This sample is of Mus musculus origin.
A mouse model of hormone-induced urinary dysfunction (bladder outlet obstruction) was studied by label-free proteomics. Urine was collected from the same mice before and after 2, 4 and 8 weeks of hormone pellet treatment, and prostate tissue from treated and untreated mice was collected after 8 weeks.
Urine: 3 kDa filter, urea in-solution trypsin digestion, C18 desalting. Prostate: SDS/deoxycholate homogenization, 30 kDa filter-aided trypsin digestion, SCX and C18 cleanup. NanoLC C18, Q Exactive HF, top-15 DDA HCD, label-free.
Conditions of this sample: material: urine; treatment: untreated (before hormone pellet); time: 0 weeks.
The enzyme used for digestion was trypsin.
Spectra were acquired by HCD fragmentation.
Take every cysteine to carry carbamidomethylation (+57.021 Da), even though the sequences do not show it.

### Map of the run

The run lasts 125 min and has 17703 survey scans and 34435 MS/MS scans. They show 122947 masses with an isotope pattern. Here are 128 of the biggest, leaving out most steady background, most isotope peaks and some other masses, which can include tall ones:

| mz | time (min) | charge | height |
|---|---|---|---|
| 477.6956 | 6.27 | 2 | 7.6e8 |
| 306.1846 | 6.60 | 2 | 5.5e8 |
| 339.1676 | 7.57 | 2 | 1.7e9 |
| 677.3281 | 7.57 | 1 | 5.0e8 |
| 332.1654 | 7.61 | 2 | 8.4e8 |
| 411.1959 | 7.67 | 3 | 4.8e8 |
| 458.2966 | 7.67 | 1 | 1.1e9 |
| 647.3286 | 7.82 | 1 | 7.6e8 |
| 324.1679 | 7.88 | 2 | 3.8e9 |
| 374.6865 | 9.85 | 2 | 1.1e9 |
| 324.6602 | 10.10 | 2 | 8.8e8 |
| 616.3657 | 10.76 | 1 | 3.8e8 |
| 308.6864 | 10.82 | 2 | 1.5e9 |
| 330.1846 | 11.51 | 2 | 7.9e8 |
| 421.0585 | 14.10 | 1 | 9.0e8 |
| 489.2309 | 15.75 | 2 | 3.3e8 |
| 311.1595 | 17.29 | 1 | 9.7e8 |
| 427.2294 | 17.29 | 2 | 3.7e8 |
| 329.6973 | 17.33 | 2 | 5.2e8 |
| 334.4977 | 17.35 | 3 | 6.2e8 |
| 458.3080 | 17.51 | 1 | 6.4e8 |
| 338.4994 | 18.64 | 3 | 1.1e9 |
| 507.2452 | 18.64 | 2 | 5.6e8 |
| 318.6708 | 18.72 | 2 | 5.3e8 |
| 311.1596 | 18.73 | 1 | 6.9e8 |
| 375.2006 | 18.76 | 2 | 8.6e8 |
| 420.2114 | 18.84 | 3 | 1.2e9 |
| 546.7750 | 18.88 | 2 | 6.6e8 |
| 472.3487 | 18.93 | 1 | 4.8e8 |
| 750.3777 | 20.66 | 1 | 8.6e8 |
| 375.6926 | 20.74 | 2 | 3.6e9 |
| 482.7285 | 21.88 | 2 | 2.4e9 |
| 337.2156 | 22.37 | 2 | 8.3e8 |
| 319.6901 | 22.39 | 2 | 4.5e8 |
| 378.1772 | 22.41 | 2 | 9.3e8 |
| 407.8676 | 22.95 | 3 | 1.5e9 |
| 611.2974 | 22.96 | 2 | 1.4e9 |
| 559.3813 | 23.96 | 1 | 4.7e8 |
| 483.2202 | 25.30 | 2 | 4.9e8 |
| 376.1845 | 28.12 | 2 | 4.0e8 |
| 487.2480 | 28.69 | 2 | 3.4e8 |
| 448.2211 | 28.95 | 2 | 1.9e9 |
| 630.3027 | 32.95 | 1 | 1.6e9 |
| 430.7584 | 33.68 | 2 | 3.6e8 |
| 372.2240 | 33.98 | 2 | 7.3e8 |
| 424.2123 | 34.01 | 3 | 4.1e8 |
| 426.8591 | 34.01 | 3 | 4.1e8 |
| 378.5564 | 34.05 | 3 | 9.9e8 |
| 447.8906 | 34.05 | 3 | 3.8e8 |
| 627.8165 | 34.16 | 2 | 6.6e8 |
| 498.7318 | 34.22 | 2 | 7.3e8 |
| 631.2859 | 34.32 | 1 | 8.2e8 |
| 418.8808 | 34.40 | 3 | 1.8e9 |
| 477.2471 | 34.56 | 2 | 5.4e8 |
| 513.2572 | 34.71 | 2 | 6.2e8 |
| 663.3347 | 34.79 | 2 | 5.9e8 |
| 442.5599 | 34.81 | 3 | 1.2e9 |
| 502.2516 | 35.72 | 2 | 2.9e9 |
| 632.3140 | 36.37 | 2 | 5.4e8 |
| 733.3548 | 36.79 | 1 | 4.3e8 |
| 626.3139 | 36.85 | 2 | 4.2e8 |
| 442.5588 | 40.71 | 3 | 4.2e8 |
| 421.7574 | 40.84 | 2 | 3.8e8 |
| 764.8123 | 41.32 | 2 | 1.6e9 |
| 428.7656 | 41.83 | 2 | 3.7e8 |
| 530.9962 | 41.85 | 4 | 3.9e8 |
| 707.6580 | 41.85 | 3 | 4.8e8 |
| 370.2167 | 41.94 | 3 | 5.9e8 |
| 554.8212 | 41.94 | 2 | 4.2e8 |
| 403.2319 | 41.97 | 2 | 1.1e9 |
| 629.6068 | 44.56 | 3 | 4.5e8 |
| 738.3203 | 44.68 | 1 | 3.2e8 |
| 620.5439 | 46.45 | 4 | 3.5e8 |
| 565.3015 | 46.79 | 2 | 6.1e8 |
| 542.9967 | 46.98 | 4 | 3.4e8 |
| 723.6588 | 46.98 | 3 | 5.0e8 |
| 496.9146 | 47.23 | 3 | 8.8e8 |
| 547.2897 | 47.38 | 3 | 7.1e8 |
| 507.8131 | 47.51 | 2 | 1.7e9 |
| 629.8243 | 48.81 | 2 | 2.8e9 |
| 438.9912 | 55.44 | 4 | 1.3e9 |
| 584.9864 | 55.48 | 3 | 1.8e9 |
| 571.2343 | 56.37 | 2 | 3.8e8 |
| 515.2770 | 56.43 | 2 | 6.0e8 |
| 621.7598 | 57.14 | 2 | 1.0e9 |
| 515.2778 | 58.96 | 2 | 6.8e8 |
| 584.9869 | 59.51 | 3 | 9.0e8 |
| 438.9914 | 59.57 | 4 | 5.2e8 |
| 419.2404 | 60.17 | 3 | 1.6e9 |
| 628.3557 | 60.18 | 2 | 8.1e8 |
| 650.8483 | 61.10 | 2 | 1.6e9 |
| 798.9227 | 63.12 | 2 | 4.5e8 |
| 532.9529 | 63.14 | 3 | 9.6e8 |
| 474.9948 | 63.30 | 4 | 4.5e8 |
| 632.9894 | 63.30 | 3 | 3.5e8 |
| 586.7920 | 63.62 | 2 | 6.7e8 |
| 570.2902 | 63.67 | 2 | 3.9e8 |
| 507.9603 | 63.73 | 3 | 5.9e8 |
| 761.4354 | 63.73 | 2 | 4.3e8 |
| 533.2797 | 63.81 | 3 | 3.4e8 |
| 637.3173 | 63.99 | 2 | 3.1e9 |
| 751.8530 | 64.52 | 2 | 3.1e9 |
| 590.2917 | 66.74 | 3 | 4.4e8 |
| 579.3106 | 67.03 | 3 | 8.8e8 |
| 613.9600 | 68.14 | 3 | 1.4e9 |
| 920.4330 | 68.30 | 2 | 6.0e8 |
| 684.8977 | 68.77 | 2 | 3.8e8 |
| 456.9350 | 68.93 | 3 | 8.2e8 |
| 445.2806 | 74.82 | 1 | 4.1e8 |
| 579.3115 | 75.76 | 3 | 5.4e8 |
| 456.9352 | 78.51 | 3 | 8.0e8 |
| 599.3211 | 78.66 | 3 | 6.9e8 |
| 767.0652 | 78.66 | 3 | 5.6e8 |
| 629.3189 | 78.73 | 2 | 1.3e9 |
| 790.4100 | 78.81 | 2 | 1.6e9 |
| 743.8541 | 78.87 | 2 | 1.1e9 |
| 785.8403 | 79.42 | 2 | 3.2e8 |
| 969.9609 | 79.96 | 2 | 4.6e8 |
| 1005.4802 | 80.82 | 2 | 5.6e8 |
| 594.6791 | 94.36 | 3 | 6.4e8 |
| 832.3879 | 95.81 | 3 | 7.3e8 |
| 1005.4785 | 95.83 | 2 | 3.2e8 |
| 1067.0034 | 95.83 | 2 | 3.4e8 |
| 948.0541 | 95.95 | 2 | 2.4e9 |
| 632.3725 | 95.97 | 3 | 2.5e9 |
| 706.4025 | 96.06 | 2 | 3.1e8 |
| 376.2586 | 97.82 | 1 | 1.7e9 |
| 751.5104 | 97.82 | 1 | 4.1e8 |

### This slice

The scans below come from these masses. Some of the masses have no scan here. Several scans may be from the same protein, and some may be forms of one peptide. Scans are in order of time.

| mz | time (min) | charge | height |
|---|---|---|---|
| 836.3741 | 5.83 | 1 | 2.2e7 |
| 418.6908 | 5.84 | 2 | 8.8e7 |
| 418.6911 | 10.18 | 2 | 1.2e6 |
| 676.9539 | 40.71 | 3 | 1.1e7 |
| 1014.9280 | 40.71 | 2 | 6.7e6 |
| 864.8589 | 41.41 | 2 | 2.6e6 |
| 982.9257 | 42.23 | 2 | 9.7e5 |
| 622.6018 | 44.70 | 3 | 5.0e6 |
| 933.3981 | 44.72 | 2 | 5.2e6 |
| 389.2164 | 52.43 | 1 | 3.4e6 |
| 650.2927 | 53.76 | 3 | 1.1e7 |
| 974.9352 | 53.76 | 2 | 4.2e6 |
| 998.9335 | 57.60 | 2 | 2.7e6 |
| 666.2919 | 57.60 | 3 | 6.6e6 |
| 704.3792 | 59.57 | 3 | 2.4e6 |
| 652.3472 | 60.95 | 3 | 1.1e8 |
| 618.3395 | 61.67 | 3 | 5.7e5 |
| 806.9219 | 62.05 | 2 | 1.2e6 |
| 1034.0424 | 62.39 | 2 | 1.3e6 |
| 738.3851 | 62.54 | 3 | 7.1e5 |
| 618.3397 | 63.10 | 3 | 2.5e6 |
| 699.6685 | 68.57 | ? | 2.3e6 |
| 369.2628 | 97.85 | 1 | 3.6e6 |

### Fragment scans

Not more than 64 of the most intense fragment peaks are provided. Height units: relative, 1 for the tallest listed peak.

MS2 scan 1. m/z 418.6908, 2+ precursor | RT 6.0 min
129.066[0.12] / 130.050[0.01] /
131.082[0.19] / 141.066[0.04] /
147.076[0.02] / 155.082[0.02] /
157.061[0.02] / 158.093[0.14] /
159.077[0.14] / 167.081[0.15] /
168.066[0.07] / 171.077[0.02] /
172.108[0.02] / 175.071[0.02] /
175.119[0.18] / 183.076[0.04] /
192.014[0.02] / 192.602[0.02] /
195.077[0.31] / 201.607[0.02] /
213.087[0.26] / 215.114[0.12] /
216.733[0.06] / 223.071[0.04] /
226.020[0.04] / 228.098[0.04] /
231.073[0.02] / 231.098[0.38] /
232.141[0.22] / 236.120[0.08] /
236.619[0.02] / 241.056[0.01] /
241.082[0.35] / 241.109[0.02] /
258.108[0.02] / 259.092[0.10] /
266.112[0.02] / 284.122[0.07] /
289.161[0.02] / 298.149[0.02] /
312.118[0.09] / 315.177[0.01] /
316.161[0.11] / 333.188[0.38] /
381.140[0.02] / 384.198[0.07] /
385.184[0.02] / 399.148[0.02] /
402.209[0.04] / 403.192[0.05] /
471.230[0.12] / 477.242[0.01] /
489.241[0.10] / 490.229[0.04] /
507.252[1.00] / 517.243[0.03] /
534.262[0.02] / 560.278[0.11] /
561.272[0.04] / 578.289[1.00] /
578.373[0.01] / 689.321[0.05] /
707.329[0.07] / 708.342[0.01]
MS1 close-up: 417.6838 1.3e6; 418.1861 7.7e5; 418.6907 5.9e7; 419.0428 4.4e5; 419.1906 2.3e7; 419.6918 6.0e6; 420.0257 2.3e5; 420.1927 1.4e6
Likeliest peptide: EEASSTGR
Match confidence: 99%
Peak annotations: {"internal-AS-CO": 131.08, "internal-AS-H2O": 141.07, "internal-SS-CO": 147.08, "internal-SS-H2O": 157.06, "y1-NH3": 158.09, "internal-AS": 159.08, "internal-SS": 175.07, "y1": 175.12, "y4-H2O(2+)": 201.61, "y2-NH3": 215.11, "a2": 231.10, "y2": 232.14, "b2-H2O": 241.08, "b2": 259.09, "b3-H2O": 312.12, "y3-H2O": 315.18, "y3-NH3": 316.16, "y3": 333.19, "b4-H2O": 399.15, "y4-H2O": 402.21, "y4-NH3": 403.19, "y5-H2O": 489.24, "y5-NH3": 490.23, "y5": 507.25, "y6-H2O": 560.28, "y6": 578.29, "y7-H2O": 689.32, "y7": 707.33}

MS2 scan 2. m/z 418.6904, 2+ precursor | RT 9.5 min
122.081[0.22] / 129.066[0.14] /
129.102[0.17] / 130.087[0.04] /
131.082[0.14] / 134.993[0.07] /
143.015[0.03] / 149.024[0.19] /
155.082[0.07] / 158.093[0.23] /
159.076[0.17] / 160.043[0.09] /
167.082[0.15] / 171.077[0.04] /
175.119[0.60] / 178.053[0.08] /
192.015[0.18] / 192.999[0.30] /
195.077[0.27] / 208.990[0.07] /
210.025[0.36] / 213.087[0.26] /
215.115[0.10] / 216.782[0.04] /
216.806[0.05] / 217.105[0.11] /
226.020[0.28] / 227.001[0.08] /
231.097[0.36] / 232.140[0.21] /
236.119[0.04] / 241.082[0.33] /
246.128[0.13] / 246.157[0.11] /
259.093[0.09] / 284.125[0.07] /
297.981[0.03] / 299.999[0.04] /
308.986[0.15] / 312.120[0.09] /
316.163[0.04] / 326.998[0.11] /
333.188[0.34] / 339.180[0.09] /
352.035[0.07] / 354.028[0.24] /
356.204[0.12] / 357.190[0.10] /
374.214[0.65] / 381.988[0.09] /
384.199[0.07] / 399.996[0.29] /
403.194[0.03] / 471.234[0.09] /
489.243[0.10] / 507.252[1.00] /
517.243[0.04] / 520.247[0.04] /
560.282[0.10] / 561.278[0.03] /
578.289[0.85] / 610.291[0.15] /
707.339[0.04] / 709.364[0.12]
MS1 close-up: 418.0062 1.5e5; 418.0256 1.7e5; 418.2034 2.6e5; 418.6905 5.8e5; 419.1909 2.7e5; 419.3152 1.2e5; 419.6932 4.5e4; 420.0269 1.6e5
The same precursor as scan 1, but 3 min later. The peaks in common include that scan's b2, y1, y2, y3, y5, y6 and y7.
Likeliest peptide: EEASSTGR
Match confidence: 99%
Peak annotations: {"internal-AS-CO": 131.08, "y1-NH3": 158.09, "internal-AS": 159.08, "y1": 175.12, "y2-NH3": 215.12, "a2": 231.10, "y2": 232.14, "b2-H2O": 241.08, "b2": 259.09, "b3-H2O": 312.12, "y3-NH3": 316.16, "y3": 333.19, "y4-NH3": 403.19, "y5-H2O": 489.24, "y5": 507.25, "y6-H2O": 560.28, "y6": 578.29, "y7": 707.34}

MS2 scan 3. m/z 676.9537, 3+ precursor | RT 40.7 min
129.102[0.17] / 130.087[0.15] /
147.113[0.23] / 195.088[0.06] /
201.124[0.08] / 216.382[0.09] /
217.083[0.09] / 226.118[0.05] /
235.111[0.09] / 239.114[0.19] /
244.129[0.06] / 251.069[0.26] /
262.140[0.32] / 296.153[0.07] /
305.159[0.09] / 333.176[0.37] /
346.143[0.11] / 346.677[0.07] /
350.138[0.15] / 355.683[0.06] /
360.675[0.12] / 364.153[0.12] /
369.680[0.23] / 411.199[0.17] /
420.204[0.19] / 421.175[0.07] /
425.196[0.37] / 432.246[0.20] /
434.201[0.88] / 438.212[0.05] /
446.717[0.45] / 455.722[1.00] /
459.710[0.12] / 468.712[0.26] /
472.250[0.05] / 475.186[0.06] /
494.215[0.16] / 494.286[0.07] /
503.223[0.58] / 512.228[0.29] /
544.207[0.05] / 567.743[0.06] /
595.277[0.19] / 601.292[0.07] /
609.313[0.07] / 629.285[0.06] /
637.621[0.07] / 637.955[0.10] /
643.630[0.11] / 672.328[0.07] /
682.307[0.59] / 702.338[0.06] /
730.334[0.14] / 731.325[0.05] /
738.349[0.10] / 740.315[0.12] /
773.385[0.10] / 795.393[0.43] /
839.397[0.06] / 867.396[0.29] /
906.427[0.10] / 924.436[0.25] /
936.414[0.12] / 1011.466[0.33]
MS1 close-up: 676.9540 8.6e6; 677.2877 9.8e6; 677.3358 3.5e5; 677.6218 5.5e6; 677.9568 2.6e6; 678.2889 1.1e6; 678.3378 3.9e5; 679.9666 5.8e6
Likeliest peptide: FHTVDEECSELSM(diox)VADK
Match confidence: 90%
Peak annotations: {"y1-H2O": 129.10, "y1-NH3": 130.09, "y1": 147.11, "y2-H2O": 244.13, "y2": 262.14, "y3": 333.18, "internal-LSM(diox)-H2O": 346.14, "internal-SM(diox)V": 350.14, "internal-LSM(diox)": 364.15, "internal-SM(diox)VA": 421.18, "y4": 432.25, "b9-H2O(2+)": 544.21, "y5": 595.28, "y6": 682.31, "y7": 795.39, "y8-H2O": 906.43, "y8": 924.44, "y9": 1011.47}

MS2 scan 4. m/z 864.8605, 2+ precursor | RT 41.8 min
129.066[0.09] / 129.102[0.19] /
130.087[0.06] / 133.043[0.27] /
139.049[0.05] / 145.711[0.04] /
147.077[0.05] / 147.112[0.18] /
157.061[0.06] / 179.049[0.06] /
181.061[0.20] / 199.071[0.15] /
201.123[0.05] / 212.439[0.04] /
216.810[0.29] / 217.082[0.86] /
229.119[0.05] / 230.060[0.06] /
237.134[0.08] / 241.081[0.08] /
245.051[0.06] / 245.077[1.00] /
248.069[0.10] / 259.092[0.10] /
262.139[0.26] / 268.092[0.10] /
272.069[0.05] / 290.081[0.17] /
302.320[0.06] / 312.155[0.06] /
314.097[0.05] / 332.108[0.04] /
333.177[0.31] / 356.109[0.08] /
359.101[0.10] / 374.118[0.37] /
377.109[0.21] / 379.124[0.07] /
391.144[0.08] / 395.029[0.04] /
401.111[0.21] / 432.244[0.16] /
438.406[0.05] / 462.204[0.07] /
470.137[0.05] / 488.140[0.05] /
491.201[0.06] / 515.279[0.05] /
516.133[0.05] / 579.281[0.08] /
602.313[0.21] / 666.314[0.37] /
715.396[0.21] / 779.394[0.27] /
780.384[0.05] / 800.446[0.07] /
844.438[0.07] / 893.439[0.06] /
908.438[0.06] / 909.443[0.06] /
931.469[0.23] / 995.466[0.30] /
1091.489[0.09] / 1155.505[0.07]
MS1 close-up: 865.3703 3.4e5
Against scan 3, the neutral mass is about 300.13 Da lighter. Shared peaks include that scan's y1, y2, y3 and y4.
Likeliest peptide: TVDEECSELSM(ox)VADK
Match confidence: 90%
Peak annotations: {"y1-H2O": 129.10, "y1-NH3": 130.09, "immonium C(cam)": 133.04, "y1": 147.11, "b2": 201.12, "y2": 262.14, "y3": 333.18, "internal-DEE-H2O": 356.11, "internal-ECS-H2O": 359.10, "internal-DEE": 374.12, "internal-ECS": 377.11, "y4": 432.24, "y5-CH4SO": 515.28, "y5": 579.28, "y6-CH4SO": 602.31, "y6": 666.31, "y7-CH4SO": 715.40, "y7": 779.39, "y8-CH4SO": 844.44, "y8": 908.44, "y8 M+1": 909.44, "y9-CH4SO": 931.47, "y9": 995.47, "y10": 1155.51}

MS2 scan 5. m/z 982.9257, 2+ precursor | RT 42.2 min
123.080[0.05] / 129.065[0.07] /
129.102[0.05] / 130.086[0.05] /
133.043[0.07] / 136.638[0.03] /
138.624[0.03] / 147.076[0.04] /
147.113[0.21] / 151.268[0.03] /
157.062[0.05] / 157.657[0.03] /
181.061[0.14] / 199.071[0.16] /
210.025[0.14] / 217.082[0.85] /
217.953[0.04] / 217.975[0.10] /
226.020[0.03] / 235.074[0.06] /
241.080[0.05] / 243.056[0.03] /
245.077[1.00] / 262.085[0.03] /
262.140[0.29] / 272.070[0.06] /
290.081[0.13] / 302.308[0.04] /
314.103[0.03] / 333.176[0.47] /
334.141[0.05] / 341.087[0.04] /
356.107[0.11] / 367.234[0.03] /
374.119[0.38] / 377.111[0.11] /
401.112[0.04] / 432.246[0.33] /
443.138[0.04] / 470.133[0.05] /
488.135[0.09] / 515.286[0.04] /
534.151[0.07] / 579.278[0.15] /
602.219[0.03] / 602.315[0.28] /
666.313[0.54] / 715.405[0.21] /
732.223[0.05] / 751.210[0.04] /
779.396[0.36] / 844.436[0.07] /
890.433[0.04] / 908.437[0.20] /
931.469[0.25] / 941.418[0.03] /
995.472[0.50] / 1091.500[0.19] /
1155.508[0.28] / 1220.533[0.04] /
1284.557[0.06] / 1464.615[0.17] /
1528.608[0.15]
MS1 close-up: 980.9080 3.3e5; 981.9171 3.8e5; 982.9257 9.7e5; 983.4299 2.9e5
Relative to scan 4, the neutral mass is about 236.13 Da heavier. The peaks in common include that scan's y3, y4, y5, y6, y7, y8, y9 and y10.
Likeliest peptide: VHTVDEECSELSM(ox)VADK
Match confidence: 90%
Peak annotations: {"y1-H2O": 129.10, "y1-NH3": 130.09, "immonium C(cam)": 133.04, "y1": 147.11, "y2": 262.14, "y3": 333.18, "internal-SM(ox)V": 334.14, "internal-DEE-H2O": 356.11, "internal-DEE": 374.12, "internal-ECS": 377.11, "y4": 432.25, "y5-CH4SO": 515.29, "internal-DEEC": 534.15, "y5": 579.28, "y6-CH4SO": 602.32, "y6": 666.31, "y7": 779.40, "y8-H2O": 890.43, "y8": 908.44, "y9-CH4SO": 931.47, "y9": 995.47, "y10-CH4SO": 1091.50, "y10": 1155.51, "y11": 1284.56, "y13-CH4SO": 1464.62, "y13": 1528.61}

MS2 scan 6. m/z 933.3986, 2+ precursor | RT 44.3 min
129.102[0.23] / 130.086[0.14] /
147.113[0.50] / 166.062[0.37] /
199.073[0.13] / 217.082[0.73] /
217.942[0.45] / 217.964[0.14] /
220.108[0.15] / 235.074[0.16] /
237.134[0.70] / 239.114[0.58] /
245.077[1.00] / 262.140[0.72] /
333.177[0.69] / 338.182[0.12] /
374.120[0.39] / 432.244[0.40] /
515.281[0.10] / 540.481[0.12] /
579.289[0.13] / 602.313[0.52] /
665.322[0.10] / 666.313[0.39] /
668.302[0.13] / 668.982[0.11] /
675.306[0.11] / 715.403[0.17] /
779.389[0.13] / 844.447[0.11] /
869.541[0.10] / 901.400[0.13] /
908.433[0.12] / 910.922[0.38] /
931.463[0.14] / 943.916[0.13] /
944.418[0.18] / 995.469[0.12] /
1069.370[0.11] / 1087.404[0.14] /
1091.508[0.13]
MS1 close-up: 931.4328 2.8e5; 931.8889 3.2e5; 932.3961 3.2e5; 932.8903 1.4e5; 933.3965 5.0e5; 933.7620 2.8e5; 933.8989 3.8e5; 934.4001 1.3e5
Against scan 5, the neutral mass is about 99.05 Da lighter. The peaks in common include that scan's y2, y3, y4, y5, y6, y7, y8 and y9.
Likeliest peptide: HTVDEECSELSM(ox)VADK
Match confidence: 99%
Peak annotations: {"y1-H2O": 129.10, "y1-NH3": 130.09, "y1": 147.11, "b2": 239.11, "y2": 262.14, "y3": 333.18, "b3": 338.18, "internal-DEE": 374.12, "y4": 432.24, "y5-CH4SO": 515.28, "y5": 579.29, "y6-CH4SO": 602.31, "y6": 666.31, "y7-CH4SO": 715.40, "y7": 779.39, "y8-CH4SO": 844.45, "p-CH4SO(2+)": 901.40, "y8": 908.43, "y9": 995.47, "b9": 1087.40, "y10-CH4SO": 1091.51}

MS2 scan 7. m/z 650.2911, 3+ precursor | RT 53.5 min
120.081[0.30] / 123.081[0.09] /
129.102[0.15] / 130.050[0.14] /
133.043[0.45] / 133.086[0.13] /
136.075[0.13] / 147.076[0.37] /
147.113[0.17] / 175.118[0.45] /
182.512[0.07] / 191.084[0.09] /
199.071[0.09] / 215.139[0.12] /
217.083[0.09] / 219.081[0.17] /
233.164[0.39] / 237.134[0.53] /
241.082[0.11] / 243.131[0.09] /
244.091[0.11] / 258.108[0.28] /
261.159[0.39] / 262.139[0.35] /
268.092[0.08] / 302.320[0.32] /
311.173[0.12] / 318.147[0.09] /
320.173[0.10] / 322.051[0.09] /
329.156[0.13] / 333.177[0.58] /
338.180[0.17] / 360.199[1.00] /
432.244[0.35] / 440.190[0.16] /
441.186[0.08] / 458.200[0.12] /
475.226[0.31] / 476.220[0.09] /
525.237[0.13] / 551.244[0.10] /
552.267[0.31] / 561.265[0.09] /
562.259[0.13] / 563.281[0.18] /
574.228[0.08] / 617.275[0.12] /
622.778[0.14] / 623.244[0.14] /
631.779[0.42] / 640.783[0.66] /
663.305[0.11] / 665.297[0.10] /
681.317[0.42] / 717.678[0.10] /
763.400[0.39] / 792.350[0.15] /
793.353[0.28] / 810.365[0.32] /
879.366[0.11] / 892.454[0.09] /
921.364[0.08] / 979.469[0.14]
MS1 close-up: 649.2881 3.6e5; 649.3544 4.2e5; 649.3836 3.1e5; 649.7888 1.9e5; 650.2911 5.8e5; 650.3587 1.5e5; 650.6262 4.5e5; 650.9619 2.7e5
Against scan 5, the neutral mass is about 15.99 Da lighter. The peaks in common include that scan's y1, y2, y3 and y4. Shifted by that mass: that scan's y5 to 563.28, y7 to 763.40, y8 to 892.45, y9 to 979.47.
Likeliest peptide: VHTVDEECSELSMVADK
Match confidence: 99%
Peak annotations: {"y1-H2O": 129.10, "immonium C(cam)": 133.04, "y1": 147.11, "b2": 237.13, "y2": 262.14, "internal-SMV": 318.15, "b3-H2O": 320.17, "y3": 333.18, "b3": 338.18, "y4": 432.24, "b5": 552.27, "y5": 563.28, "b6-H2O": 663.31, "b6": 681.32, "y7": 763.40, "b7-H2O": 792.35, "b7": 810.37, "y8": 892.45, "y9": 979.47}

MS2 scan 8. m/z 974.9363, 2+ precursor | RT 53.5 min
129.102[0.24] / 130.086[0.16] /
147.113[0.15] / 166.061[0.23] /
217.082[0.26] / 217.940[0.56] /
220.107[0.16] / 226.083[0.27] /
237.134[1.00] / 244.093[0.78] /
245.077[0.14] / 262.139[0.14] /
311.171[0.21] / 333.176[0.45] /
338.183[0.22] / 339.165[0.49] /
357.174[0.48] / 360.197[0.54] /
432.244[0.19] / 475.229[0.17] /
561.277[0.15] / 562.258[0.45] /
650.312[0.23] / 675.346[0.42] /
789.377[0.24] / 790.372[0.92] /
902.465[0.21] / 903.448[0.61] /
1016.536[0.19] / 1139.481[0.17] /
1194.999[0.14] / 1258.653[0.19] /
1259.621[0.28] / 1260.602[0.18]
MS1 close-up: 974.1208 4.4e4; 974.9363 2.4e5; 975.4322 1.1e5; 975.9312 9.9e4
The same neutral mass as scan 7, in a different charge state and at about the same time. The peaks in common include scan 7's b2, b3, y1, y2, y3 and y4.
Likeliest peptide: VHTVDEECSELSMVADK
Match confidence: 90%
Peak annotations: {"y1-H2O": 129.10, "y1-NH3": 130.09, "y1": 147.11, "b2": 237.13, "y2": 262.14, "y3": 333.18, "b3": 338.18, "y4": 432.24, "y6": 650.31}

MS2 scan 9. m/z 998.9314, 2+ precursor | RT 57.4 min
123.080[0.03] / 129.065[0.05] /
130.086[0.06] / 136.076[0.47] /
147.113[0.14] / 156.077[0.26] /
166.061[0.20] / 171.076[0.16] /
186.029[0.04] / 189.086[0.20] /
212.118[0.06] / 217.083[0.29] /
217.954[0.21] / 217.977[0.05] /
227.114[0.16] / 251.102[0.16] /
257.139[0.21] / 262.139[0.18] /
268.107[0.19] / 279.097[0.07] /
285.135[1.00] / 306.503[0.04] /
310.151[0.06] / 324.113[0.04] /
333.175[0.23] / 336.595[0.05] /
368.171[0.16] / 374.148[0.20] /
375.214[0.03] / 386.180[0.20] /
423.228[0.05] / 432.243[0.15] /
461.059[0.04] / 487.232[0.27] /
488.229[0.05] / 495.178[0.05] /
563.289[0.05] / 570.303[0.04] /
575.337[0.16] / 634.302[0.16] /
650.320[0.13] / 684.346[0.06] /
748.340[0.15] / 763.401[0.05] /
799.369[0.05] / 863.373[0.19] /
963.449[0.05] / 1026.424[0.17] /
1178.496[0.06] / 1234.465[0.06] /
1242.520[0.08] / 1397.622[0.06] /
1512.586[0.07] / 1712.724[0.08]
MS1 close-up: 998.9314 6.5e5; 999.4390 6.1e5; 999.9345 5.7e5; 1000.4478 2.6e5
Compared with scan 3, the neutral mass is about 31.99 Da lighter. The peaks in common include that scan's y1, y2, y3 and y4. Moved by the same mass: scan 3's y5 to 563.29, y6 to 650.32, y7 to 763.40.
Likeliest peptide: FHTVDEECSELSMVADK
Match confidence: 99%
Peak annotations: {"y1-NH3": 130.09, "y1": 147.11, "a2": 257.14, "y2": 262.14, "b2": 285.14, "y3": 333.18, "b3-H2O": 368.17, "b3": 386.18, "y4": 432.24, "y5": 563.29, "y6": 650.32, "y7": 763.40, "b10": 1234.47, "y15": 1712.72}

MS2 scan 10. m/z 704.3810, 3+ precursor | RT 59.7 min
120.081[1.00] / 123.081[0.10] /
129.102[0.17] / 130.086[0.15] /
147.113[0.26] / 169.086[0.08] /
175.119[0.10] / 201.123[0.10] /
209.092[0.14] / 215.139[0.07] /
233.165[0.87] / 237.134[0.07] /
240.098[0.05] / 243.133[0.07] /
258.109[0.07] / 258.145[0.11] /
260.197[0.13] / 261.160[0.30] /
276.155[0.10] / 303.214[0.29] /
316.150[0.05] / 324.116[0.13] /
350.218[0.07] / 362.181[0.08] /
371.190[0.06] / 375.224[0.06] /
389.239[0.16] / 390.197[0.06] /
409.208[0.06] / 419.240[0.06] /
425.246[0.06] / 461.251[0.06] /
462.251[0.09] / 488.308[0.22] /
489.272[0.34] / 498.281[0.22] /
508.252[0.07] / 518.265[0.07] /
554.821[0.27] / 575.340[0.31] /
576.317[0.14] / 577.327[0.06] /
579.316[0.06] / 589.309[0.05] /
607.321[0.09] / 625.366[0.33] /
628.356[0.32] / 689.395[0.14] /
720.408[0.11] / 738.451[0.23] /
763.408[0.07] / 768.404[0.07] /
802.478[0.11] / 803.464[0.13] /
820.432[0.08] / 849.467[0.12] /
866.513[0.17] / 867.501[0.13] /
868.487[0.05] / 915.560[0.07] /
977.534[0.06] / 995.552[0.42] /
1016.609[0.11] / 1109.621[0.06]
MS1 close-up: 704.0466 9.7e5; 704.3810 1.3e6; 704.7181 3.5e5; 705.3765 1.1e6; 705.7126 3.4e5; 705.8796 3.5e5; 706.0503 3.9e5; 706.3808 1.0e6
Likeliest peptide: VEKIN(deam)GEWHTIILASDKR as its M+1 isotope
Match confidence: 85%
Close rivals: VEKINGEWHTIILASDKR as its M+2 isotope [5%]
Peak annotations (first sequence): {"y1": 175.12, "a2": 201.12, "y2": 303.21, "y6": 689.40, "y13(2+)": 763.41, "y7": 802.48, "y8": 915.56, "y9": 1016.61}

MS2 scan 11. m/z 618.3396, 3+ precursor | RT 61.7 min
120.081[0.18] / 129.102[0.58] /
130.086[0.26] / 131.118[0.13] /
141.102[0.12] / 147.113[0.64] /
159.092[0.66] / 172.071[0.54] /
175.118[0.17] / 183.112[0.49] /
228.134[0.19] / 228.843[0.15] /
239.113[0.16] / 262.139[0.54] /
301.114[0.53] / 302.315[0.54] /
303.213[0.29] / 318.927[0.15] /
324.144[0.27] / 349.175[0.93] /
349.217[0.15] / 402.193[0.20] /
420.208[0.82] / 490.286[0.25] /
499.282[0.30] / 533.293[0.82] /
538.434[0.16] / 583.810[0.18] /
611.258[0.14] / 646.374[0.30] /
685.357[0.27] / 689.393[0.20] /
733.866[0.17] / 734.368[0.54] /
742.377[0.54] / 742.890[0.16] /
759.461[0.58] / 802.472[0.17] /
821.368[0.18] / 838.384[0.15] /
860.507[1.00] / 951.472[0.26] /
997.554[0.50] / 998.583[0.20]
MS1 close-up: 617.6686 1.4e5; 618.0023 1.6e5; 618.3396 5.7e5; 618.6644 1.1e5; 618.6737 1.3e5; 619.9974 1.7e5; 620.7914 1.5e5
Likeliest peptide: QKINGEWHTIILASDK
Match confidence: 90%
Peak annotations: {"b2-H2O(2+)": 120.08, "y1-H2O": 129.10, "y1-NH3": 130.09, "y1": 147.11, "immonium W": 159.09, "internal-NG": 172.07, "internal-IN": 228.13, "internal-HT": 239.11, "y2": 262.14, "internal-NGE": 301.11, "internal-WH": 324.14, "y3": 349.18, "y4-H2O": 402.19, "y4": 420.21, "y9-H2O(2+)": 490.29, "y9(2+)": 499.28, "y5": 533.29, "y10-NH3(2+)": 583.81, "y6": 646.37, "y12(2+)": 685.36, "y13-NH3(2+)": 733.87, "y13(2+)": 742.38, "y7": 759.46, "y8": 860.51, "y9": 997.55}

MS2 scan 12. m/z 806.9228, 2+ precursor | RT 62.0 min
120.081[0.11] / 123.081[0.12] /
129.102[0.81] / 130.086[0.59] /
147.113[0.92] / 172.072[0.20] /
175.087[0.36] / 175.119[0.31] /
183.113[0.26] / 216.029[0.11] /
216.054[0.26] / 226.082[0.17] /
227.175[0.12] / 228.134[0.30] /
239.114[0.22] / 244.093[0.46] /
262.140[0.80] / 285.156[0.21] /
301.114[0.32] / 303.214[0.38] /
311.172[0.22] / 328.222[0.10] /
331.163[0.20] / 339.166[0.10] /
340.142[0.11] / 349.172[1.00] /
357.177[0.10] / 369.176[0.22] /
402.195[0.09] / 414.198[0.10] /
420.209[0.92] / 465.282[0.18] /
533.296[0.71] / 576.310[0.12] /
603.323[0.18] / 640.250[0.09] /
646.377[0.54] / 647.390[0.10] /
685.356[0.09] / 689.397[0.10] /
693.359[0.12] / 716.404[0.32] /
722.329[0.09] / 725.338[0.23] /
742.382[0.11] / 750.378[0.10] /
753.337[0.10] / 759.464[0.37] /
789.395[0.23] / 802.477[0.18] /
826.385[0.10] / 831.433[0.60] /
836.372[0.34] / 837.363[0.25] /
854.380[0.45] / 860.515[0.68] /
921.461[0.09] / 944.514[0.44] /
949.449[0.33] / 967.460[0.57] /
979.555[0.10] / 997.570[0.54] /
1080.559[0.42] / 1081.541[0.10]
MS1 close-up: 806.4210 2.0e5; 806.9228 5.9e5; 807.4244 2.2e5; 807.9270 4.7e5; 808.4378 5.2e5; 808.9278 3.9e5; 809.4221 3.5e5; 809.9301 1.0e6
Relative to scan 11, this peptide measures about 240.17 Da lighter. The peaks in common include scan 11's y2, y3, y4, y5, y6, y7, y8 and y9.
Likeliest peptide: INGEW(ox)HTIILASDK
Match confidence: 75%
Peak annotations: {"y1-H2O": 129.10, "y1-NH3": 130.09, "y1": 147.11, "internal-NG": 172.07, "internal-II": 227.18, "b2": 228.13, "internal-HT": 239.11, "y2": 262.14, "b3": 285.16, "internal-NGE": 301.11, "internal-TII": 328.22, "y3-H2O": 331.16, "internal-W(ox)H": 340.14, "y3": 349.17, "y4-H2O": 402.20, "b4": 414.20, "y4": 420.21, "internal-HTII": 465.28, "y5": 533.30, "y6": 646.38, "y12(2+)": 693.36, "a6": 725.34, "y13(2+)": 750.38, "b6": 753.34, "y7": 759.46, "a7": 826.39, "b7-H2O": 836.37, "b7": 854.38, "y8": 860.52, "b8-H2O": 949.45, "b8": 967.46, "y9-H2O": 979.56, "y9": 997.57}

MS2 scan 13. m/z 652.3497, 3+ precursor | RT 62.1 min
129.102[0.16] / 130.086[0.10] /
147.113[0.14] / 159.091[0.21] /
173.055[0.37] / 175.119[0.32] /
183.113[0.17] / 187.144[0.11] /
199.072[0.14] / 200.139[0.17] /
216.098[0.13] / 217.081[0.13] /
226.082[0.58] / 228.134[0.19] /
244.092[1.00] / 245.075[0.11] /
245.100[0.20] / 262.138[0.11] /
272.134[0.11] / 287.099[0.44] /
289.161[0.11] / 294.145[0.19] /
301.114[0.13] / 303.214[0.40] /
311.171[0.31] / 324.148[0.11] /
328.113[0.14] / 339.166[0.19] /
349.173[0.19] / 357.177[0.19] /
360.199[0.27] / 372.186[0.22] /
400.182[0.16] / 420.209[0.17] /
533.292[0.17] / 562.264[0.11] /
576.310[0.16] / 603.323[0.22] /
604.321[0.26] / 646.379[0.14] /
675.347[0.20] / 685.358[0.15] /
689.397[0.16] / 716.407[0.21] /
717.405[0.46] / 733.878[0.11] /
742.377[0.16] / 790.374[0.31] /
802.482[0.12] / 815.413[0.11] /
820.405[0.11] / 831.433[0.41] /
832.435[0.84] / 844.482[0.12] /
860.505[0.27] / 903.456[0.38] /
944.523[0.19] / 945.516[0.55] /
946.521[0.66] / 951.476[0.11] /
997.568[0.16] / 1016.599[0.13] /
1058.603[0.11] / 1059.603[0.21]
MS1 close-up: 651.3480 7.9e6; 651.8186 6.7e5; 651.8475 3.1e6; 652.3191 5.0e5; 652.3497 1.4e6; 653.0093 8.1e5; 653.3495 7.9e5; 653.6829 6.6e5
Likeliest peptide: VEKIN(deam)GEWHTIILASDK as its M+1 isotope
Match confidence: 70%
Close rivals: VEKINGEWHTIILASDK as its M+2 isotope [15%]
Peak annotations (first sequence): {"y1-H2O": 129.10, "y1-NH3": 130.09, "y1": 147.11, "immonium W": 159.09, "y2": 262.14, "y3": 349.17, "y4": 420.21, "y5": 533.29, "y6": 646.38, "y12(2+)": 685.36, "y8": 860.51, "y9": 997.57}

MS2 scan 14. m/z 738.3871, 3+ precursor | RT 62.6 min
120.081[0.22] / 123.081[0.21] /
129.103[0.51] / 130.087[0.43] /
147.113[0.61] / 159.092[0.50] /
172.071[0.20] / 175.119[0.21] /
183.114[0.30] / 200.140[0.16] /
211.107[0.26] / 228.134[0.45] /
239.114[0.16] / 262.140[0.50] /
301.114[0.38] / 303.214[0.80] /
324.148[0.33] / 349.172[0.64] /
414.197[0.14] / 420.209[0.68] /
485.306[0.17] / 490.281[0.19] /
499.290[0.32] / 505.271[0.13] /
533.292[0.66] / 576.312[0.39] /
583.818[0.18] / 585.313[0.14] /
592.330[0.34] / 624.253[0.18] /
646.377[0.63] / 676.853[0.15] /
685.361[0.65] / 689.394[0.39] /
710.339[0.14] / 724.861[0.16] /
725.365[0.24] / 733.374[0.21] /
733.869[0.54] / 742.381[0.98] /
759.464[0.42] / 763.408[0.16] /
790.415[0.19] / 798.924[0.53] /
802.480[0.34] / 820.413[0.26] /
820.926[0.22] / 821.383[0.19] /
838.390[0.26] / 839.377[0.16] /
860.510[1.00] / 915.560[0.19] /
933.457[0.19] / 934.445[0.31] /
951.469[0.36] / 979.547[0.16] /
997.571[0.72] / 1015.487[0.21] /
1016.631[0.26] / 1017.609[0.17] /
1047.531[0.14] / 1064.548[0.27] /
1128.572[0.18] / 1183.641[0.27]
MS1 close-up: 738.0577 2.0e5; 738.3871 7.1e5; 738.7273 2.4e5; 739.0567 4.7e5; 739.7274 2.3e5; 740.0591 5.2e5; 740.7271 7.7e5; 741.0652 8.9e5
Against scan 11, this peptide measures about 360.14 Da heavier. Shared peaks include that scan's y5, y6, y7, y8, y9, y9(2+), y12(2+) and y13(2+).
Likeliest peptide: FNVQKINGEWHTIILASDK
Match confidence: 90%
Peak annotations: {"immonium F": 120.08, "y1-H2O": 129.10, "y1-NH3": 130.09, "y1": 147.11, "immonium W": 159.09, "internal-NG": 172.07, "internal-VQ-CO": 200.14, "internal-VQ": 228.13, "internal-HT": 239.11, "y2": 262.14, "internal-NGE": 301.11, "internal-WH": 324.15, "y3": 349.17, "internal-INGE": 414.20, "y4": 420.21, "y9-H2O(2+)": 490.28, "y9(2+)": 499.29, "y5": 533.29, "y10-NH3(2+)": 583.82, "y10(2+)": 592.33, "y6": 646.38, "y12-NH3(2+)": 676.85, "y12(2+)": 685.36, "y13-H2O(2+)": 733.37, "y13-NH3(2+)": 733.87, "y13(2+)": 742.38, "y7": 759.46, "y14-NH3(2+)": 790.42, "y14(2+)": 798.92, "y8": 860.51, "y9": 997.57, "y10": 1183.64}

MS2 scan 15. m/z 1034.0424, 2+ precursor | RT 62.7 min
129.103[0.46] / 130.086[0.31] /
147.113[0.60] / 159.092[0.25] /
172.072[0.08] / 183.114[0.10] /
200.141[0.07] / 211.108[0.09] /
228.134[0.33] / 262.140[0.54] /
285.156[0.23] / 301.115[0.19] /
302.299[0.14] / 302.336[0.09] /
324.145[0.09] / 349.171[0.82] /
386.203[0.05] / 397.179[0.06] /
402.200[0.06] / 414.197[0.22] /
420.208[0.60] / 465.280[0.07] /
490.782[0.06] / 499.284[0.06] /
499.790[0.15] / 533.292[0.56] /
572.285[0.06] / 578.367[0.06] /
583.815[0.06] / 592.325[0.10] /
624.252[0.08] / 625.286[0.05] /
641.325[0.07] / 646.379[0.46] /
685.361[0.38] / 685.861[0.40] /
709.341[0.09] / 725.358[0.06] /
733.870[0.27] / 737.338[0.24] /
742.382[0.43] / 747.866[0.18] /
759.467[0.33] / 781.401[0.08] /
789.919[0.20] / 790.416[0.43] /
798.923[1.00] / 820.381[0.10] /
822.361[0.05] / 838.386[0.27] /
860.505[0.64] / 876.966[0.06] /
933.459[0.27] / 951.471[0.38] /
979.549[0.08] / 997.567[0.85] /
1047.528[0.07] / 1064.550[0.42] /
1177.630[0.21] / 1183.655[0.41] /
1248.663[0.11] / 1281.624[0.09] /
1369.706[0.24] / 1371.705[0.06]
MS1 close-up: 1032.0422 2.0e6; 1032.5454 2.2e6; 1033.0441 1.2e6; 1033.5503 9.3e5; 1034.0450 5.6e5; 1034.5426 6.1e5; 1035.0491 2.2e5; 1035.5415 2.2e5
Likeliest peptide: NVEKINGEWHTIILASDK
Match confidence: 99%
Peak annotations: {"y1-H2O": 129.10, "y1-NH3": 130.09, "y1": 147.11, "immonium W": 159.09, "internal-NG": 172.07, "internal-IN-CO": 200.14, "internal-IN": 228.13, "y2": 262.14, "internal-ING": 285.16, "internal-NGE": 301.12, "internal-WH": 324.15, "y3": 349.17, "y4-H2O": 402.20, "internal-INGE": 414.20, "y4": 420.21, "internal-HTII": 465.28, "y9-NH3(2+)": 490.78, "y9(2+)": 499.28, "y5": 533.29, "y10-NH3(2+)": 583.82, "y10(2+)": 592.33, "y6": 646.38, "y12(2+)": 685.36, "y12(2+) M+1": 685.86, "y13-NH3(2+)": 733.87, "y13(2+)": 742.38, "y7": 759.47, "y14-H2O(2+)": 789.92, "y14-NH3(2+)": 790.42, "y14(2+)": 798.92, "y8": 860.51, "y9-H2O": 979.55, "y9": 997.57, "y10": 1183.66, "y12": 1369.71}

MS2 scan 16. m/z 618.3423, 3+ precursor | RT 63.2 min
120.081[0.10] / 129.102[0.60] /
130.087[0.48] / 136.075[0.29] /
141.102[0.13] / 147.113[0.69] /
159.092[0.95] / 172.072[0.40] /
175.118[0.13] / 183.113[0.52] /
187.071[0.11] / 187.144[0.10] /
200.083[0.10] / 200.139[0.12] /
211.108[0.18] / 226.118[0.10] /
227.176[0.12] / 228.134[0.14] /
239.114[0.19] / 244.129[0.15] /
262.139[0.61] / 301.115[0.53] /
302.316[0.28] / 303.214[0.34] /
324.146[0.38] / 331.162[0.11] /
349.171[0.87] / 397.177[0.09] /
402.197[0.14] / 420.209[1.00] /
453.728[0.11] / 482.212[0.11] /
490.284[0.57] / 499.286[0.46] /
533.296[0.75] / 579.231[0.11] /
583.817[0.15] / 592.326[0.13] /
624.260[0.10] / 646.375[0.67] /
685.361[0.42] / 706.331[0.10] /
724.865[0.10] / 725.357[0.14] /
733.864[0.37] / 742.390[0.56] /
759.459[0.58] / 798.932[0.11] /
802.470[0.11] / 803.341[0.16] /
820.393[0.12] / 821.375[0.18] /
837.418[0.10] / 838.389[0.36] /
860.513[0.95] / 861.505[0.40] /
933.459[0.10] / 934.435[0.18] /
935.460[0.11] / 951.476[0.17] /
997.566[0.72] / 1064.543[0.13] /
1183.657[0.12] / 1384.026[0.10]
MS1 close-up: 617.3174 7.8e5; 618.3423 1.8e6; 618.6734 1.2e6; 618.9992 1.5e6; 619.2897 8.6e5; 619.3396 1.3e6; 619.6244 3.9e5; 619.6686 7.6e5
The same precursor as scan 11. Recurring here: scan 11's y5, y6, y7, y8, y9, y9(2+), y12(2+) and y13(2+).
Likeliest peptide: QKINGEWHTIILASDK
Match confidence: 90%
Peak annotations: {"y1-H2O": 129.10, "y1-NH3": 130.09, "y1": 147.11, "immonium W": 159.09, "internal-NG": 172.07, "internal-GE": 187.07, "internal-IN-CO": 200.14, "internal-II": 227.18, "internal-IN": 228.13, "internal-HT": 239.11, "y2-H2O": 244.13, "y2": 262.14, "internal-NGE": 301.12, "internal-WH": 324.15, "y3-H2O": 331.16, "y3": 349.17, "y4-H2O": 402.20, "y4": 420.21, "y9-H2O(2+)": 490.28, "y9(2+)": 499.29, "y5": 533.30, "y10-NH3(2+)": 583.82, "y10(2+)": 592.33, "y6": 646.38, "y12(2+)": 685.36, "y13-NH3(2+)": 733.86, "y13(2+)": 742.39, "y7": 759.46, "y14(2+)": 798.93, "y8": 860.51, "y9": 997.57, "y10": 1183.66}

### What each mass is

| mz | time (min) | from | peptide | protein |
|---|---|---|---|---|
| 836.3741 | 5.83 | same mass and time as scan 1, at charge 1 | EEASSTGR | Mup11 (or a close relative) |
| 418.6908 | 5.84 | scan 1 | EEASSTGR | Mup11 (or a close relative) |
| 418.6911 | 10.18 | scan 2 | EEASSTGR | Mup11 (or a close relative) |
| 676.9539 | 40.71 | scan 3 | FHTVDEECSELSM(diox)VADK | a variant or close relative of Mup11 |
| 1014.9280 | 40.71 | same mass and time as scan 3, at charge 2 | FHTVDEECSELSM(diox)VADK | a variant or close relative of Mup11 |
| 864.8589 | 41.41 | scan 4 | TVDEECSELSM(ox)VADK | a variant or close relative of Mup11 |
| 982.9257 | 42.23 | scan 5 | VHTVDEECSELSM(ox)VADK | a variant or close relative of Mup11 |
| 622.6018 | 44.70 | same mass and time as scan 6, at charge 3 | HTVDEECSELSM(ox)VADK | a variant or close relative of Mup11 |
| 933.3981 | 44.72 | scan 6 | HTVDEECSELSM(ox)VADK | a variant or close relative of Mup11 |
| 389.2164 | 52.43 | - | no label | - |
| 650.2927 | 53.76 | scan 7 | VHTVDEECSELSMVADK | a variant or close relative of Mup11 |
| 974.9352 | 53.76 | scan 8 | VHTVDEECSELSMVADK | a variant or close relative of Mup11 |
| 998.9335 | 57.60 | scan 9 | FHTVDEECSELSMVADK | a variant or close relative of Mup11 |
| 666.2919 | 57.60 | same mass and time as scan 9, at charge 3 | FHTVDEECSELSMVADK | a variant or close relative of Mup11 |
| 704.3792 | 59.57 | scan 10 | VEKIN(deam)GEWHTIILASDKR as its M+1 isotope | Mup11 (or a close relative) |
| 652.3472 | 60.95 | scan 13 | VEKIN(deam)GEWHTIILASDK as its M+1 isotope (uncertain) | Mup11 (or a close relative) |
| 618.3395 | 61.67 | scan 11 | QKINGEWHTIILASDK | a variant or close relative of Mup11 |
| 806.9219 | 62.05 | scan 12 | INGEW(ox)HTIILASDK (uncertain) | Mup11 (or a close relative), if the peptide is right |
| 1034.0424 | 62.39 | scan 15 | NVEKINGEWHTIILASDK | Mup11 (or a close relative) |
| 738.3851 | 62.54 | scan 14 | FNVQKINGEWHTIILASDK | a variant or close relative of Mup11 |
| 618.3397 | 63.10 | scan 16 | QKINGEWHTIILASDK | a variant or close relative of Mup11 |
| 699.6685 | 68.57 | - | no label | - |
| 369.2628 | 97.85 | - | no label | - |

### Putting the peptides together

- Scans 1, 2, 3, 4, 5, 6, 7, 8, 9, 10, 11, 13, 14, 15 and 16: 10 peptides of Major urinary protein 11 (Mup11, P04938) or of its close relatives. Scan 12 may belong here too.